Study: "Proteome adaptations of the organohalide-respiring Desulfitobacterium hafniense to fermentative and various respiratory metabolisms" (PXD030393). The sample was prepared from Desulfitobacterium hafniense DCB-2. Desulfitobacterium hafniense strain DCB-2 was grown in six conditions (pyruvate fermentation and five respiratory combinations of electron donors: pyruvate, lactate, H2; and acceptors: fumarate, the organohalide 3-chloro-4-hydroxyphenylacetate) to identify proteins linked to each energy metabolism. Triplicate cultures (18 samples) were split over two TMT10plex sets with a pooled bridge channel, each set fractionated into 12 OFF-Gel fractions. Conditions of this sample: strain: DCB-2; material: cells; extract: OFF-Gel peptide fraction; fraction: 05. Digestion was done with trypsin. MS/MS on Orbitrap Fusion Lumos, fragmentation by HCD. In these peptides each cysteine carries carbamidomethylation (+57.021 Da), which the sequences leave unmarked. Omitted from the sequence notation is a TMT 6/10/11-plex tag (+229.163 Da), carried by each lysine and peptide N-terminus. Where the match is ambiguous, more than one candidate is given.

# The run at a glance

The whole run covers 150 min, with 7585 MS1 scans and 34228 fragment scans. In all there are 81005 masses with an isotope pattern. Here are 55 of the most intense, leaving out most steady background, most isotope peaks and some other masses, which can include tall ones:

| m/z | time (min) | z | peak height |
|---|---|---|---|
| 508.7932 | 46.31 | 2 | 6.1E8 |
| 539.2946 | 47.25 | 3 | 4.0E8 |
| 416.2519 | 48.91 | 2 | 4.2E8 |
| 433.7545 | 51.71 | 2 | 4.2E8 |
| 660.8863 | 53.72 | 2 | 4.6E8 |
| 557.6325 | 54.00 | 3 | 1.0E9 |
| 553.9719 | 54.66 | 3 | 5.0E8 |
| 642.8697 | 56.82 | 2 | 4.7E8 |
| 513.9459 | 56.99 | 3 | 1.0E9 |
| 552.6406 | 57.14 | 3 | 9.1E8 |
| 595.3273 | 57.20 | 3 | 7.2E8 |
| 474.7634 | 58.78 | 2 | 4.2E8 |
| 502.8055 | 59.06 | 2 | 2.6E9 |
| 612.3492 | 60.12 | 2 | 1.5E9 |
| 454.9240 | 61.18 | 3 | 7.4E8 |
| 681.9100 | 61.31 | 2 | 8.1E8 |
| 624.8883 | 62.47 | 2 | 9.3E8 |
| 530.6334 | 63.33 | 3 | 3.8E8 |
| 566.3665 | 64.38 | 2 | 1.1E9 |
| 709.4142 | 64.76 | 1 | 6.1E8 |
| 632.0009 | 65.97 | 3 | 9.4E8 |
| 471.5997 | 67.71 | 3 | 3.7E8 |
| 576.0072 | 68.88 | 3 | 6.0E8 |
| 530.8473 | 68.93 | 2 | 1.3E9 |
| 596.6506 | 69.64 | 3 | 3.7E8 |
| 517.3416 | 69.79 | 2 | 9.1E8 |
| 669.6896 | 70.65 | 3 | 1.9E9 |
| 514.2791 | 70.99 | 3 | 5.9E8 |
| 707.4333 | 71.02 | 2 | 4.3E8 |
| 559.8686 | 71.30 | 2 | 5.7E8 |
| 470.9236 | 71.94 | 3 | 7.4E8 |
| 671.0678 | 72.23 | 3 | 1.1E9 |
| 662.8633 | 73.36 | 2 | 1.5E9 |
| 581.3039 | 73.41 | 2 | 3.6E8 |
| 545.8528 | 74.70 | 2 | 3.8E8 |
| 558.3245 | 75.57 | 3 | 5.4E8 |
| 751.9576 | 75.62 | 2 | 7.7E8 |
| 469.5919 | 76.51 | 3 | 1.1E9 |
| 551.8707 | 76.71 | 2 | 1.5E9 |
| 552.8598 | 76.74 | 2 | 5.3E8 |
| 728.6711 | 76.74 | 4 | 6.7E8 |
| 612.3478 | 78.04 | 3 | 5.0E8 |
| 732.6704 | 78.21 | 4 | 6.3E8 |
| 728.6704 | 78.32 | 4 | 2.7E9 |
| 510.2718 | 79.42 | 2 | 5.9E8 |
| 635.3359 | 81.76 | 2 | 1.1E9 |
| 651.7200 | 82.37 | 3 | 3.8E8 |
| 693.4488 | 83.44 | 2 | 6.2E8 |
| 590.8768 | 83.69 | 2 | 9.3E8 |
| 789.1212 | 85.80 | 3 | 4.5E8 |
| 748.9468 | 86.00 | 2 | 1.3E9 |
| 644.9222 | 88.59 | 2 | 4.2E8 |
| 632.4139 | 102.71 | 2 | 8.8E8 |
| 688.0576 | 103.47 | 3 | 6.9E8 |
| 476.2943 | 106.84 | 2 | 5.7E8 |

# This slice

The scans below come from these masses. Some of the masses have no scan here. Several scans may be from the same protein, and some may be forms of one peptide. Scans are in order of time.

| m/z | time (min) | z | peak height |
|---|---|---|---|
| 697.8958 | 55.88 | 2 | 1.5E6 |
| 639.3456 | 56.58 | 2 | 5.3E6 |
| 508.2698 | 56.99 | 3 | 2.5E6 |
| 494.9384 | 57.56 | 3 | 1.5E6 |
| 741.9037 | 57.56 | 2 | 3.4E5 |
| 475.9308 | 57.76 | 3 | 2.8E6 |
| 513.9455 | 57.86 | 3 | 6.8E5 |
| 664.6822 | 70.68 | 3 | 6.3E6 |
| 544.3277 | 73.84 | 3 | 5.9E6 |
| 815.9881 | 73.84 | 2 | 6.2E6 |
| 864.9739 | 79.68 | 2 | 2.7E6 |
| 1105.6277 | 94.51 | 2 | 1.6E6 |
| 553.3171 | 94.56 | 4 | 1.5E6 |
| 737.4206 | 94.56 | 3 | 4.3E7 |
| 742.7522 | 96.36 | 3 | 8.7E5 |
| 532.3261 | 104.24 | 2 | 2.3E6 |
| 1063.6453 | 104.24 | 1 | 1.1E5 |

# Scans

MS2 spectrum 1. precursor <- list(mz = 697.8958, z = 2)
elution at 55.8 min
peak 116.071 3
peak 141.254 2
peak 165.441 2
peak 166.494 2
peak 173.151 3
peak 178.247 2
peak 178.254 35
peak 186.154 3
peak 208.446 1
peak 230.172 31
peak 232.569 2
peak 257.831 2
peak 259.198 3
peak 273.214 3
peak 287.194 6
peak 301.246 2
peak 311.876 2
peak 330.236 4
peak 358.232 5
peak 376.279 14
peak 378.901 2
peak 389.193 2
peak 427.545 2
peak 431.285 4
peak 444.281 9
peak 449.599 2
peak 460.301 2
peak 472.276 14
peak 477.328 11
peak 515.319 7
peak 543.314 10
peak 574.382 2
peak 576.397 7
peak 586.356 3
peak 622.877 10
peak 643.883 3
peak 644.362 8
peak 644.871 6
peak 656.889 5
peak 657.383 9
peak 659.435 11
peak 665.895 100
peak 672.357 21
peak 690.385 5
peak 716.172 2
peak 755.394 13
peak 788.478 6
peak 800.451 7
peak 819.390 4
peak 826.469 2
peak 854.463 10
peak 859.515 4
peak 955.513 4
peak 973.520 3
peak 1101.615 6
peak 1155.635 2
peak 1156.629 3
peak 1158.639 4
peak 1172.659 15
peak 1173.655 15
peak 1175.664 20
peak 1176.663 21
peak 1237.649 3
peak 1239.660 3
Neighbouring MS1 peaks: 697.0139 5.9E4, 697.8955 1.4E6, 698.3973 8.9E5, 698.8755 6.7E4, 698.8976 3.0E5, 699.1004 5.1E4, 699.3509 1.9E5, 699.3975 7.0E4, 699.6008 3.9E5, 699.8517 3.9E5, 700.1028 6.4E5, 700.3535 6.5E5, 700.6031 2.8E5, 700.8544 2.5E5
Proposed peptide: GANAEM[Oxidation]VTK [secure]
Fragment assignments: tag ion at 230.172; a1 at 259.198; b1 at 287.194; a2 at 330.236; b2 at 358.232; y1 at 376.279; a3 at 444.281; y2-NH3 at 460.301; b3 at 472.276; y2 at 477.328; a4 at 515.319; b4 at 543.314; y3 at 576.397; a5 at 644.362; y4-CH4SO at 659.435; precursor-CH4SO++ at 665.895; b5 at 672.357; b6-CH4SO at 755.394; y5-CH4SO at 788.478; b6 at 819.390; b7-CH4SO at 854.463; y6-CH4SO at 859.515; b8-CH4SO at 955.513

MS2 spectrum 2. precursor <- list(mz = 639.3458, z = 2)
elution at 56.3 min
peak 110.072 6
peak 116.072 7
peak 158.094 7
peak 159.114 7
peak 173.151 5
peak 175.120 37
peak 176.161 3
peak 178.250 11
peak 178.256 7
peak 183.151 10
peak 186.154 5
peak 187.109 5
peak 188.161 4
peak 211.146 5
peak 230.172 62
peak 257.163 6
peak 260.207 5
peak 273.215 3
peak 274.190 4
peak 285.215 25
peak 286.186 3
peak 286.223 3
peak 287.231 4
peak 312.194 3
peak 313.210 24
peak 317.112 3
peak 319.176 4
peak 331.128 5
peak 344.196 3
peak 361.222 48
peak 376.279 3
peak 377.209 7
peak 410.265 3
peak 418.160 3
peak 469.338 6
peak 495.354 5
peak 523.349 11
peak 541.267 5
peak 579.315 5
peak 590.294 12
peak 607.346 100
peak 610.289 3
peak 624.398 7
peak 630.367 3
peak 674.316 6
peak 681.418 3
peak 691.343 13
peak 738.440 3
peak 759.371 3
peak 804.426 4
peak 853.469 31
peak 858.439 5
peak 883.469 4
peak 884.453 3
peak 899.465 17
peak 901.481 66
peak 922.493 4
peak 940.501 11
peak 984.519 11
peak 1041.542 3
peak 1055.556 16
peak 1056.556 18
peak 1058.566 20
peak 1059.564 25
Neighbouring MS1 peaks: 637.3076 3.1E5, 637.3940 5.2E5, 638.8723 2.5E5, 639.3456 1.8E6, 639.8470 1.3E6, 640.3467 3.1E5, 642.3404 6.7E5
Proposed peptide: M[Oxidation]PITGGN[Deamidated]SVR [secure]
Fragment assignments: y1-NH3 at 158.094; y1 at 175.120; tag ion at 230.172; y2-NH3 at 257.163; y2 at 274.190; internal-PIT at 312.194; internal-GGN[Deamidated]S at 317.112; internal-TGGN[Deamidated] at 331.128; y3-NH3 at 344.196; y3 at 361.222; b1 at 377.209; b2-CH4SO at 410.265; b3-CH4SO at 523.349; internal-PITGGN[Deamidated] at 541.267; y6 at 590.294; precursor-CH4SO++ at 607.346; b4-CH4SO at 624.398; y7-NH3 at 674.316; b5-CH4SO at 681.418; y7 at 691.343; b6-CH4SO at 738.440; y8 at 804.426; b7-CH4SO at 853.469; y9-H2O at 883.469; y9-NH3 at 884.453; b7-H2O at 899.465; y9 at 901.481; b8-CH4SO at 940.501

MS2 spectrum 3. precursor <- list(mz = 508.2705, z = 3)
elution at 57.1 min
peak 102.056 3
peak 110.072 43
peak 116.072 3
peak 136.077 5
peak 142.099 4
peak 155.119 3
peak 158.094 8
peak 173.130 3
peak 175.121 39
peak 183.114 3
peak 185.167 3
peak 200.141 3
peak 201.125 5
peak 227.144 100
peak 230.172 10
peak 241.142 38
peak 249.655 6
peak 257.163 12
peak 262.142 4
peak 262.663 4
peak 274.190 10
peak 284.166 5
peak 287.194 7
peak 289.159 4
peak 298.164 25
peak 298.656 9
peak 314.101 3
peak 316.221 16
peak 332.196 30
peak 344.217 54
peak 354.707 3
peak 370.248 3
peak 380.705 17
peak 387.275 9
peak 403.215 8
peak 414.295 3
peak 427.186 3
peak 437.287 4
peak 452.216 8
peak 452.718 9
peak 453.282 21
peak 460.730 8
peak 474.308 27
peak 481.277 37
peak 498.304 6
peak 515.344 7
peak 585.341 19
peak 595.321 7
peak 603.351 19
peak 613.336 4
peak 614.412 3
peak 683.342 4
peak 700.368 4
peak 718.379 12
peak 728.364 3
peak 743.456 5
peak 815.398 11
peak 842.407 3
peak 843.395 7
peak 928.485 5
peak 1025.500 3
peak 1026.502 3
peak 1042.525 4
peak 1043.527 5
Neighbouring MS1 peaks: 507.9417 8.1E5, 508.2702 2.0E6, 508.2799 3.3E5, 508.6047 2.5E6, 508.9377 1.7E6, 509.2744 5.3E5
Proposed peptide: GGHNLN[Ammonia-loss]DESLVR [probable]
Fragment assignments: imm. E at 102.056; imm. H at 110.072; y1-NH3 at 158.094; internal-SL-CO at 173.130; y1 at 175.121; internal-SL-H2O at 183.114; internal-SL at 201.125; tag ion at 230.172; b3++ at 241.142; y2-NH3 at 257.163; y2 at 274.190; b1 at 287.194; b4-H2O++ at 289.159; b4++ at 298.164; a2 at 316.221; b2 at 344.217; b5++ at 354.707; y3-NH3 at 370.248; y3 at 387.275; b6++ at 403.215; b7-NH3++ at 452.216; b7-NH3++ isotope at 452.718; a3 at 453.282; b7++ at 460.730; y4 at 474.308; b3 at 481.277; y5-H2O at 585.341; b4 at 595.321; y5 at 603.351; y6-H2O at 700.368; y6 at 718.379; y7 at 815.398; y8 at 928.485; y9-NH3 at 1025.500; y9-NH3 isotope at 1026.502; y9 at 1042.525

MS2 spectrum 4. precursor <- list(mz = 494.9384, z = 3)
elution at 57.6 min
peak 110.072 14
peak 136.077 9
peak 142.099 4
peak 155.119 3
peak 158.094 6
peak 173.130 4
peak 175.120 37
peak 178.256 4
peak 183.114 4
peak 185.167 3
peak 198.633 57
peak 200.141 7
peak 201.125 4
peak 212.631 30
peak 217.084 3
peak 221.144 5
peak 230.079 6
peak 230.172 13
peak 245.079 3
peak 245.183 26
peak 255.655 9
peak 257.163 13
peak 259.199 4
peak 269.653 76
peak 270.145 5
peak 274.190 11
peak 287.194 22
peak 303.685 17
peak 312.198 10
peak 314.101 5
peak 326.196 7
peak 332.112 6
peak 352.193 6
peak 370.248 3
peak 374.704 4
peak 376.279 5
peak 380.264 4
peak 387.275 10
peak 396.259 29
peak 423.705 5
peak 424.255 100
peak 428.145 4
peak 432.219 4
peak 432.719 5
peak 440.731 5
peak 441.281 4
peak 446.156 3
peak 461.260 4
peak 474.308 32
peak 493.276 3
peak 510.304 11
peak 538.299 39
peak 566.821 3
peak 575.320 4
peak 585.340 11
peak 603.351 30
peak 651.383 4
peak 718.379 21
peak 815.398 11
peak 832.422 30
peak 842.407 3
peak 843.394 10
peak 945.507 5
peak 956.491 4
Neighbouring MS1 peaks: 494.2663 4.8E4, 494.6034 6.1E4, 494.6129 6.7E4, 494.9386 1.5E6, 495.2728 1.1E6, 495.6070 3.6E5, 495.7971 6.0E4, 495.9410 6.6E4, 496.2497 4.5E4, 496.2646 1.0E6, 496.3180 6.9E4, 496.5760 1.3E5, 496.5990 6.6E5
Compared with scan 3, this peptide measures about 40.00 Da lighter. Shared peaks include scan 3's b1, y1, y2, y3, y4, y5 and y6. Shifted by that mass, divided by the ion's charge: that scan's b7++ to 440.731 (b6++ here).
Proposed peptide: GHNLNDESLVR [secure]
Fragment assignments: imm. H at 110.072; y1-NH3 at 158.094; internal-SL-CO at 173.130; y1 at 175.120; internal-SL-H2O at 183.114; internal-SL at 201.125; b2++ at 212.631; internal-ES at 217.084; internal-ND at 230.079; tag ion at 230.172; internal-DE at 245.079; y2-NH3 at 257.163; a1 at 259.199; b3++ at 269.653; y2 at 274.190; b1 at 287.194; internal-DES-H2O at 314.101; b4++ at 326.196; internal-DES at 332.112; y3-NH3 at 370.248; b5-NH3++ at 374.704; y3 at 387.275; a2 at 396.259; b2 at 424.255; b6-NH3++ at 432.219; b6++ at 440.731; internal-NDES at 446.156; y4 at 474.308; a3 at 510.304; b3 at 538.299; y5-H2O at 585.340; y5 at 603.351; b4 at 651.383; y6 at 718.379; y7-NH3 at 815.398; y7 at 832.422; y8 at 945.507

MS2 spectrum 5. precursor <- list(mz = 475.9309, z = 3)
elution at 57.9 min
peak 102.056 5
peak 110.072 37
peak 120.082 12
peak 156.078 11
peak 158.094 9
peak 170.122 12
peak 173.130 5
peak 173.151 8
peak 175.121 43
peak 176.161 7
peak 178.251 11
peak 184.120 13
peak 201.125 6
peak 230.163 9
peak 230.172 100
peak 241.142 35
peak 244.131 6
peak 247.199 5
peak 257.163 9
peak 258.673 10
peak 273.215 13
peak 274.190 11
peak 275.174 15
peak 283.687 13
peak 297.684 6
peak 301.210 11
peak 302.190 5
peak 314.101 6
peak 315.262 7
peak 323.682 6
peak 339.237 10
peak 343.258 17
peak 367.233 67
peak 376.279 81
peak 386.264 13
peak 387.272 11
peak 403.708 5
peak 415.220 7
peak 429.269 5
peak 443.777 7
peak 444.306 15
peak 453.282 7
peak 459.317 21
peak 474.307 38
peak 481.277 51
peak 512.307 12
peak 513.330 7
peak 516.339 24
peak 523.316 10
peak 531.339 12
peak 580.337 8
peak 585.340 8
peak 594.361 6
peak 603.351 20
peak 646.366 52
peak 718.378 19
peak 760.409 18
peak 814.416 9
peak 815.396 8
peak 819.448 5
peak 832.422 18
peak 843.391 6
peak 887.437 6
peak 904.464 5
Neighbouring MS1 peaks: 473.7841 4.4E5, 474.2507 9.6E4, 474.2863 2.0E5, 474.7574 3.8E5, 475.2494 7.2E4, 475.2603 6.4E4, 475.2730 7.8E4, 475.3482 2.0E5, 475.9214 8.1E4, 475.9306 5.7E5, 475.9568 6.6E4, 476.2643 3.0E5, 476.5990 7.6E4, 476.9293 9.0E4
Relative to scan 4, this peptide measures about 57.02 Da lighter. The peaks in common include that scan's y1, y2, y3, y4, y5, y6 and y7. Moved by the same mass, divided by the ion's charge: scan 4's b2 to 367.233 (b1 here), b2++ to 184.120 (b1++ here), b3 to 481.277 (b2 here), b3++ to 241.142 (b2++ here), b4 to 594.361 (b3 here).
Proposed peptide: HNLNDESLVR [secure]
Fragment assignments: imm. E at 102.056; imm. H at 110.072; y1-NH3 at 158.094; internal-SL-CO at 173.130; y1 at 175.121; b1++ at 184.120; internal-SL at 201.125; tag ion at 230.172; b2++ at 241.142; y2-NH3 at 257.163; y2 at 274.190; b3++ at 297.684; a1 at 339.237; b1 at 367.233; y3 at 387.272; b5-NH3++ at 403.708; a2 at 453.282; y4 at 474.307; b2 at 481.277; y5-H2O at 585.340; b3 at 594.361; y5 at 603.351; y6 at 718.378; y7-H2O at 814.416; y7-NH3 at 815.396; y7 at 832.422

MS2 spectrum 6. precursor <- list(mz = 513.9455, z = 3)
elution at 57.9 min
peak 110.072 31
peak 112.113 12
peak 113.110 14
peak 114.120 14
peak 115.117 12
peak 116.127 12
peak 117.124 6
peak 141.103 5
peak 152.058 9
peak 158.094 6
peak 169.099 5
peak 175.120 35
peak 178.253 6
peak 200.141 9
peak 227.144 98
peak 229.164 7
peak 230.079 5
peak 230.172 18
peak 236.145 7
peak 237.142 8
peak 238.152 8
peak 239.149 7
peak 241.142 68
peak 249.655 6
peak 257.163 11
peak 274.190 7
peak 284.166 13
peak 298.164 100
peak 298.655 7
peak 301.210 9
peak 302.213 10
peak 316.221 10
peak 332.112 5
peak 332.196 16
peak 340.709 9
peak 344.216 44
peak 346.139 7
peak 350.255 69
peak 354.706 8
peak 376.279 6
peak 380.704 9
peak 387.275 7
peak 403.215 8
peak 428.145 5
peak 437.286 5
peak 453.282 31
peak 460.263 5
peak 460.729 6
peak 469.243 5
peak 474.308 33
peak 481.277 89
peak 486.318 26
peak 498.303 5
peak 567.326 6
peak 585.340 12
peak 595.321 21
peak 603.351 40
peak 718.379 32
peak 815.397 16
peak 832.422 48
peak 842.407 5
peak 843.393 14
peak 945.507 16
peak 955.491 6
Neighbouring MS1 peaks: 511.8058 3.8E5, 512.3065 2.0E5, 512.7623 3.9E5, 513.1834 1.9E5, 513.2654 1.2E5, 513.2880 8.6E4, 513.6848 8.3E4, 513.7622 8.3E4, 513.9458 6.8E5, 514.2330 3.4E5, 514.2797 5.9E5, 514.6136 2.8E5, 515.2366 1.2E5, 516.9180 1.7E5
Against scan 3, the neutral mass is about 17.03 Da heavier. Recurring here: scan 3's b4++, b5++, y1, y2, y3, y4, y5 and y6. Shifted by that mass, divided by the ion's charge: scan 3's b7++ to 469.243, y7 to 832.422, y8 to 945.507.
Proposed peptide: GGHNLNDESLVR [secure]
Fragment assignments: imm. H at 110.072; y1-NH3 at 158.094; y1 at 175.120; internal-ND at 230.079; tag ion at 230.172; b3++ at 241.142; y2-NH3 at 257.163; y2 at 274.190; b4++ at 298.164; a2 at 316.221; internal-DES at 332.112; b2 at 344.216; b5++ at 354.706; y3 at 387.275; b6-NH3++ at 403.215; a3 at 453.282; b7-NH3++ at 460.729; b7++ at 469.243; y4 at 474.308; b3 at 481.277; a4 at 567.326; y5-H2O at 585.340; b4 at 595.321; y5 at 603.351; y6 at 718.379; y7-NH3 at 815.397; y7 at 832.422; y8 at 945.507

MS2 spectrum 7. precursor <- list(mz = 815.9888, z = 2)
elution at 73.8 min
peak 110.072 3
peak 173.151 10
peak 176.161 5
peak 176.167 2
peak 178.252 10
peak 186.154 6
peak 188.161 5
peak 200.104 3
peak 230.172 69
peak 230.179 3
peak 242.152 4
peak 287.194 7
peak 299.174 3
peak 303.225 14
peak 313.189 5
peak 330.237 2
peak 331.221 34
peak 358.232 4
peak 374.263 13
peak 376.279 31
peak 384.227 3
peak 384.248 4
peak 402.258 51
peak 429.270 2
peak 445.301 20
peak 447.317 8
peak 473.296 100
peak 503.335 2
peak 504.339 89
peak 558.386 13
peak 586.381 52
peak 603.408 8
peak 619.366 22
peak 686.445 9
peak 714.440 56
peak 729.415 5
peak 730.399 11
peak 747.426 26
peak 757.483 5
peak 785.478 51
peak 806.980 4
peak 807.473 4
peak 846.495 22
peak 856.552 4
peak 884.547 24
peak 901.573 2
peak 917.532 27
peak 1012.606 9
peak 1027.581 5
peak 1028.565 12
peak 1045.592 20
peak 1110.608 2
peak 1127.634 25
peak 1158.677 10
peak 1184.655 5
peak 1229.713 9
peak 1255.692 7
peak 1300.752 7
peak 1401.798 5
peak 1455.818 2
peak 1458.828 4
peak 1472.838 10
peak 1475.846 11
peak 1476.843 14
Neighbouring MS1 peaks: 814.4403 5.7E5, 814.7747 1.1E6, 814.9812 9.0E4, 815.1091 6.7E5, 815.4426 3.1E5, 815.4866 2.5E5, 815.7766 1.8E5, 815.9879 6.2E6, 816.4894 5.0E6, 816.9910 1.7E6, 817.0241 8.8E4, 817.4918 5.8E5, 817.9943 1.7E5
Proposed peptide: TAAIQAVQDGAK [secure]
Fragment assignments: internal-QA at 200.104; tag ion at 230.172; internal-IQ at 242.152; internal-QAV at 299.174; a1 at 303.225; internal-AIQ at 313.189; b1 at 331.221; a2 at 374.263; y1 at 376.279; internal-AAIQ at 384.227; b2-H2O at 384.248; b2 at 402.258; a3 at 445.301; y2 at 447.317; b3 at 473.296; y3 at 504.339; a4 at 558.386; b4 at 586.381; y4 at 619.366; a5 at 686.445; b5 at 714.440; y5-H2O at 729.415; y5-NH3 at 730.399; y5 at 747.426; a6 at 757.483; b6 at 785.478; precursor-H2O++ at 806.980; precursor-NH3++ at 807.473; y6 at 846.495; a7 at 856.552; b7 at 884.547; y7 at 917.532; b8 at 1012.606; y8-H2O at 1027.581; y8-NH3 at 1028.565; y8 at 1045.592; b9-NH3 at 1110.608; b9 at 1127.634; y9 at 1158.677; b10 at 1184.655; y10 at 1229.713; b11 at 1255.692; y11 at 1300.752

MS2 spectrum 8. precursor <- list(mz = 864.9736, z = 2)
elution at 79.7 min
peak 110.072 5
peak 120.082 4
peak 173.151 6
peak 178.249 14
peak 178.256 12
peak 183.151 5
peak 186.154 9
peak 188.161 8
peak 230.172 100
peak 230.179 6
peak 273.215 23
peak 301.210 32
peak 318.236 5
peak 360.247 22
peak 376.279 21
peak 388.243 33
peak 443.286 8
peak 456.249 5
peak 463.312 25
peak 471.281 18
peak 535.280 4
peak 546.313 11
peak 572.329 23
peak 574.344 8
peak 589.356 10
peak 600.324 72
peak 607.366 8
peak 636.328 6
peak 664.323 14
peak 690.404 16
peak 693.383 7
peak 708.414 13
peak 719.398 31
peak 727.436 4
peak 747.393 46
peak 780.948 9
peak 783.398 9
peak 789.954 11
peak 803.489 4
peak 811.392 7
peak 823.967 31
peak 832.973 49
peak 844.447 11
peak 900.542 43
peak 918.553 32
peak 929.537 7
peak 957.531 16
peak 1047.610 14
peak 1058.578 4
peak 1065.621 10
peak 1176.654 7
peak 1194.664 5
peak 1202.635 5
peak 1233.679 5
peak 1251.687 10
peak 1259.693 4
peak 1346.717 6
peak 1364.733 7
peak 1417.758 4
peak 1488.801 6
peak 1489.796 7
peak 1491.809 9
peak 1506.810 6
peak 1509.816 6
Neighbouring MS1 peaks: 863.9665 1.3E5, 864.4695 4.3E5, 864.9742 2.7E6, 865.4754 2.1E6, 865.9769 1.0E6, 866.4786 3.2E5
Proposed peptide: no confident match

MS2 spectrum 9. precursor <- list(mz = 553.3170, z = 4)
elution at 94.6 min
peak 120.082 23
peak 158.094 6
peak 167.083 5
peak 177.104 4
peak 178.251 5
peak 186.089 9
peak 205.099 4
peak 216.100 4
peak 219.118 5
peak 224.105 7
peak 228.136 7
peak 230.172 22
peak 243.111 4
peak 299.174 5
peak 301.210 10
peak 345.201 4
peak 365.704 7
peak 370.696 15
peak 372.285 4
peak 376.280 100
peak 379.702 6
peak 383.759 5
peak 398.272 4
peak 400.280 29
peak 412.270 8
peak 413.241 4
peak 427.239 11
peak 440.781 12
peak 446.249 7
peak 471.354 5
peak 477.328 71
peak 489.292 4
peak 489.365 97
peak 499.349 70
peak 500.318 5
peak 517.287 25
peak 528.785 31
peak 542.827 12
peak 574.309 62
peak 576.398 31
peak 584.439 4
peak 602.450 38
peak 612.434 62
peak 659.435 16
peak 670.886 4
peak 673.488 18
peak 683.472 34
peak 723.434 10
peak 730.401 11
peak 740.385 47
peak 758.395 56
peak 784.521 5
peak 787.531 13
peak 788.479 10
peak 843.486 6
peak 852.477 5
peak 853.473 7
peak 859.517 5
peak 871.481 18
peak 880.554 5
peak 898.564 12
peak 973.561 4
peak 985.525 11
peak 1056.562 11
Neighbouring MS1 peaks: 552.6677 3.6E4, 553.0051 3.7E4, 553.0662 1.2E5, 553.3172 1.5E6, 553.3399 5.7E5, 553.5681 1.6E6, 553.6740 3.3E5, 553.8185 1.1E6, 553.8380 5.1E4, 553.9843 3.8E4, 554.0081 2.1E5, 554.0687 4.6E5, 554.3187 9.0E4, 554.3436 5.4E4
Against scan 1, the neutral mass is about 815.46 Da heavier. Shared peaks include that scan's y1, y2 and y3.
Proposed peptide: AVVLATGGFGANAEM[Oxidation]VTK [secure]
Fragment assignments: imm. F at 120.082; internal-AN-CO at 158.094; internal-GF-CO at 177.104; internal-AN at 186.089; internal-GF at 205.099; internal-TGG at 216.100; tag ion at 230.172; internal-GAN at 243.111; b1 at 301.210; a2 at 372.285; y1 at 376.280; b2 at 400.280; a3 at 471.354; y2 at 477.328; b3 at 499.349; y9-H2O++ at 574.309; y3 at 576.398; a4 at 584.439; b4 at 612.434; y4-CH4SO at 659.435; b5 at 683.472; y4 at 723.434; b6 at 784.521; y5-CH4SO at 788.479; y5 at 852.477; y6-CH4SO at 859.517; b8-H2O at 880.554; b8 at 898.564; y7-CH4SO at 973.561
Probably mixed in: DTAGPSLNALIK [z=3] - b2 at 446.249; y2 at 489.365; b3 at 517.287; y3 at 602.450; y4 at 673.488; b6 at 758.395; y5 at 787.531; b7 at 871.481; b8 at 985.525; b9 at 1056.562

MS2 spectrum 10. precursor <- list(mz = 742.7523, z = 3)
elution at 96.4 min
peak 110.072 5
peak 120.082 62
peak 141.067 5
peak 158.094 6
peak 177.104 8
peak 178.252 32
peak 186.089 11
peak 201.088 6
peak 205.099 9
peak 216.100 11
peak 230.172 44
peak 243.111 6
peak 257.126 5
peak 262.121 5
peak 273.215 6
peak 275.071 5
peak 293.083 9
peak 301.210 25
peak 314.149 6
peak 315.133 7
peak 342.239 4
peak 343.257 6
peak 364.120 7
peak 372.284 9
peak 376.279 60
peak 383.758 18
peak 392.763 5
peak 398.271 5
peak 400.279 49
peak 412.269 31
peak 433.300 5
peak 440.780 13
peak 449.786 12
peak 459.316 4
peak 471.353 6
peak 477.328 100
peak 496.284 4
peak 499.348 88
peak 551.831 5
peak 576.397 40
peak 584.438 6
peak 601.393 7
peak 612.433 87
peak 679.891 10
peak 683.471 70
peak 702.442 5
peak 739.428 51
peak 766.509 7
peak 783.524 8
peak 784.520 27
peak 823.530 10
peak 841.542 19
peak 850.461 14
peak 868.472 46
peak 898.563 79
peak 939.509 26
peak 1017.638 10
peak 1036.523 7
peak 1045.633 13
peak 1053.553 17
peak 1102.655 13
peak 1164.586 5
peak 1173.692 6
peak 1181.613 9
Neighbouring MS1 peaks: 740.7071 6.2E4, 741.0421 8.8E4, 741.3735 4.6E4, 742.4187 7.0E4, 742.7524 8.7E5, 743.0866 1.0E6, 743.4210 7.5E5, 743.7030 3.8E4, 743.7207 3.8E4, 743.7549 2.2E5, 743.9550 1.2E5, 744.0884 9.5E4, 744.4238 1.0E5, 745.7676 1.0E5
Relative to scan 9, this peptide measures about 16.00 Da heavier. The peaks in common include that scan's b3, b4, b5, b6, b8, y1, y2 and y3. Moved by the same mass: scan 9's y4 to 739.428, y5 to 868.472.
Proposed peptide: AVVLATGGFGANAEM[Dioxidation]VTK [probable]
Fragment assignments: imm. F at 120.082; internal-AN-CO at 158.094; internal-GF-CO at 177.104; internal-AN at 186.089; internal-AE at 201.088; internal-GF at 205.099; internal-TGG at 216.100; tag ion at 230.172; internal-GAN at 243.111; internal-ANA at 257.126; internal-GGF at 262.121; a1 at 273.215; internal-EM[Dioxidation]-H2O at 275.071; internal-EM[Dioxidation] at 293.083; b1 at 301.210; internal-GANA at 314.149; internal-NAE at 315.133; internal-AEM[Dioxidation] at 364.120; a2 at 372.284; y1 at 376.279; b2 at 400.279; y2-H2O at 459.316; a3 at 471.353; y2 at 477.328; b3 at 499.348; y3 at 576.397; a4 at 584.438; b4 at 612.433; b5 at 683.471; y4 at 739.428; b6-H2O at 766.509; b6 at 784.520; b7-H2O at 823.530; b7 at 841.542; y5-H2O at 850.461; y5 at 868.472; b8 at 898.563; y6 at 939.509; a9 at 1017.638; y7-NH3 at 1036.523; b9 at 1045.633; y7 at 1053.553; b10 at 1102.655; y9-NH3 at 1164.586; b11 at 1173.692; y9 at 1181.613

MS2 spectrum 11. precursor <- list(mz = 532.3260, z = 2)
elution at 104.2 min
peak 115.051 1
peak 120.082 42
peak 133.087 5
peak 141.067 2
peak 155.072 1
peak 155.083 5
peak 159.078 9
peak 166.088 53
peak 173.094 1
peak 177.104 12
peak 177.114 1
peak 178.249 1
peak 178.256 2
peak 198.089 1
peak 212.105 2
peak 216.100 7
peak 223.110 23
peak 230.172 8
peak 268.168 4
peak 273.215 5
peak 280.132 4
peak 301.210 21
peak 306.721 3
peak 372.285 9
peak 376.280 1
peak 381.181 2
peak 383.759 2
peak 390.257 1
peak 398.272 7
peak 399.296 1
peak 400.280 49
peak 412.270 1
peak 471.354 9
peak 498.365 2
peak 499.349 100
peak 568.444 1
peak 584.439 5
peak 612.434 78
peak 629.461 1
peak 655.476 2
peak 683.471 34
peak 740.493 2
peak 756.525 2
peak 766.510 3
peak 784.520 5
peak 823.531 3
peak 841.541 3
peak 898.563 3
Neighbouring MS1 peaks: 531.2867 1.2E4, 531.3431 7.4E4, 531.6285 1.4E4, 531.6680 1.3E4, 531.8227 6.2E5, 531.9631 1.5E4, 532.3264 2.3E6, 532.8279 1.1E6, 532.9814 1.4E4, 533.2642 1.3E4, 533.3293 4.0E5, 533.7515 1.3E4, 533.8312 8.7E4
Relative to scan 9, this peptide measures about 1146.60 Da lighter. Shared peaks include that scan's b1, b2, b3, b4, b5, b6 and b8.
Proposed peptide: AVVLATGGF [secure]
Fragment assignments: internal-GG at 115.051; imm. F at 120.082; internal-TG-H2O at 141.067; internal-AT-H2O at 155.083; internal-TG at 159.078; y1 at 166.088; internal-AT at 173.094; internal-TGG-H2O at 198.089; internal-TGG at 216.100; y2 at 223.110; tag ion at 230.172; a1 at 273.215; y3 at 280.132; b1 at 301.210; a2 at 372.285; y4 at 381.181; b2 at 400.280; a3 at 471.354; b3 at 499.349; a4 at 584.439; b4 at 612.434; a5 at 655.476; b5 at 683.471; a6 at 756.525; b6-H2O at 766.510; b6 at 784.520; b7-H2O at 823.531; b7 at 841.541; b8 at 898.563

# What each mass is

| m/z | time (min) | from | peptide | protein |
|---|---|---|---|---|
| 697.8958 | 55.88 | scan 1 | GANAEM[Oxidation]VTK | Urocanate reductase (B8FUP4) |
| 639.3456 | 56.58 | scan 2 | M[Oxidation]PITGGN[Deamidated]SVR | Urocanate reductase (B8FUP4) |
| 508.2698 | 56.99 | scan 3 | GGHNLN[Ammonia-loss]DESLVR | Urocanate reductase (B8FUP4) |
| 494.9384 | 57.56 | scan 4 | GHNLNDESLVR | Urocanate reductase (B8FUP4) |
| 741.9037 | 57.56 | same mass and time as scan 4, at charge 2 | GHNLNDESLVR | Urocanate reductase (B8FUP4) |
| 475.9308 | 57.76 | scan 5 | HNLNDESLVR | Urocanate reductase (B8FUP4) |
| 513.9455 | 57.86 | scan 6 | GGHNLNDESLVR | Urocanate reductase (B8FUP4) |
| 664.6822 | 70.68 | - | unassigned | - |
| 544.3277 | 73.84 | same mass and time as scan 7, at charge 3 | TAAIQAVQDGAK | Urocanate reductase (B8FUP4) |
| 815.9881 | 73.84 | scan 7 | TAAIQAVQDGAK | Urocanate reductase (B8FUP4) |
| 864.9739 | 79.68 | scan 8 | unassigned | - |
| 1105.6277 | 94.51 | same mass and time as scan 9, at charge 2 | AVVLATGGFGANAEM[Oxidation]VTK | Urocanate reductase (B8FUP4) |
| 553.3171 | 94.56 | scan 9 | AVVLATGGFGANAEM[Oxidation]VTK | Urocanate reductase (B8FUP4) |
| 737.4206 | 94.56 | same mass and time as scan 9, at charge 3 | AVVLATGGFGANAEM[Oxidation]VTK | Urocanate reductase (B8FUP4) |
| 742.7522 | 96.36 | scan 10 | AVVLATGGFGANAEM[Dioxidation]VTK | Urocanate reductase (B8FUP4) |
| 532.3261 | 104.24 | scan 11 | AVVLATGGF | Urocanate reductase (B8FUP4) |
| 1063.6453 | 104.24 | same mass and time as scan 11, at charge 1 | AVVLATGGF | Urocanate reductase (B8FUP4) |

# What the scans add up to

- Scans 1, 2, 3, 4, 5, 6, 7, 9, 10 and 11: 8 peptides of Urocanate reductase (Dhaf_4309, B8FUP4). These scans cover residues 56-67, 75-84, 116-127 and 224-241 of its 598 residues.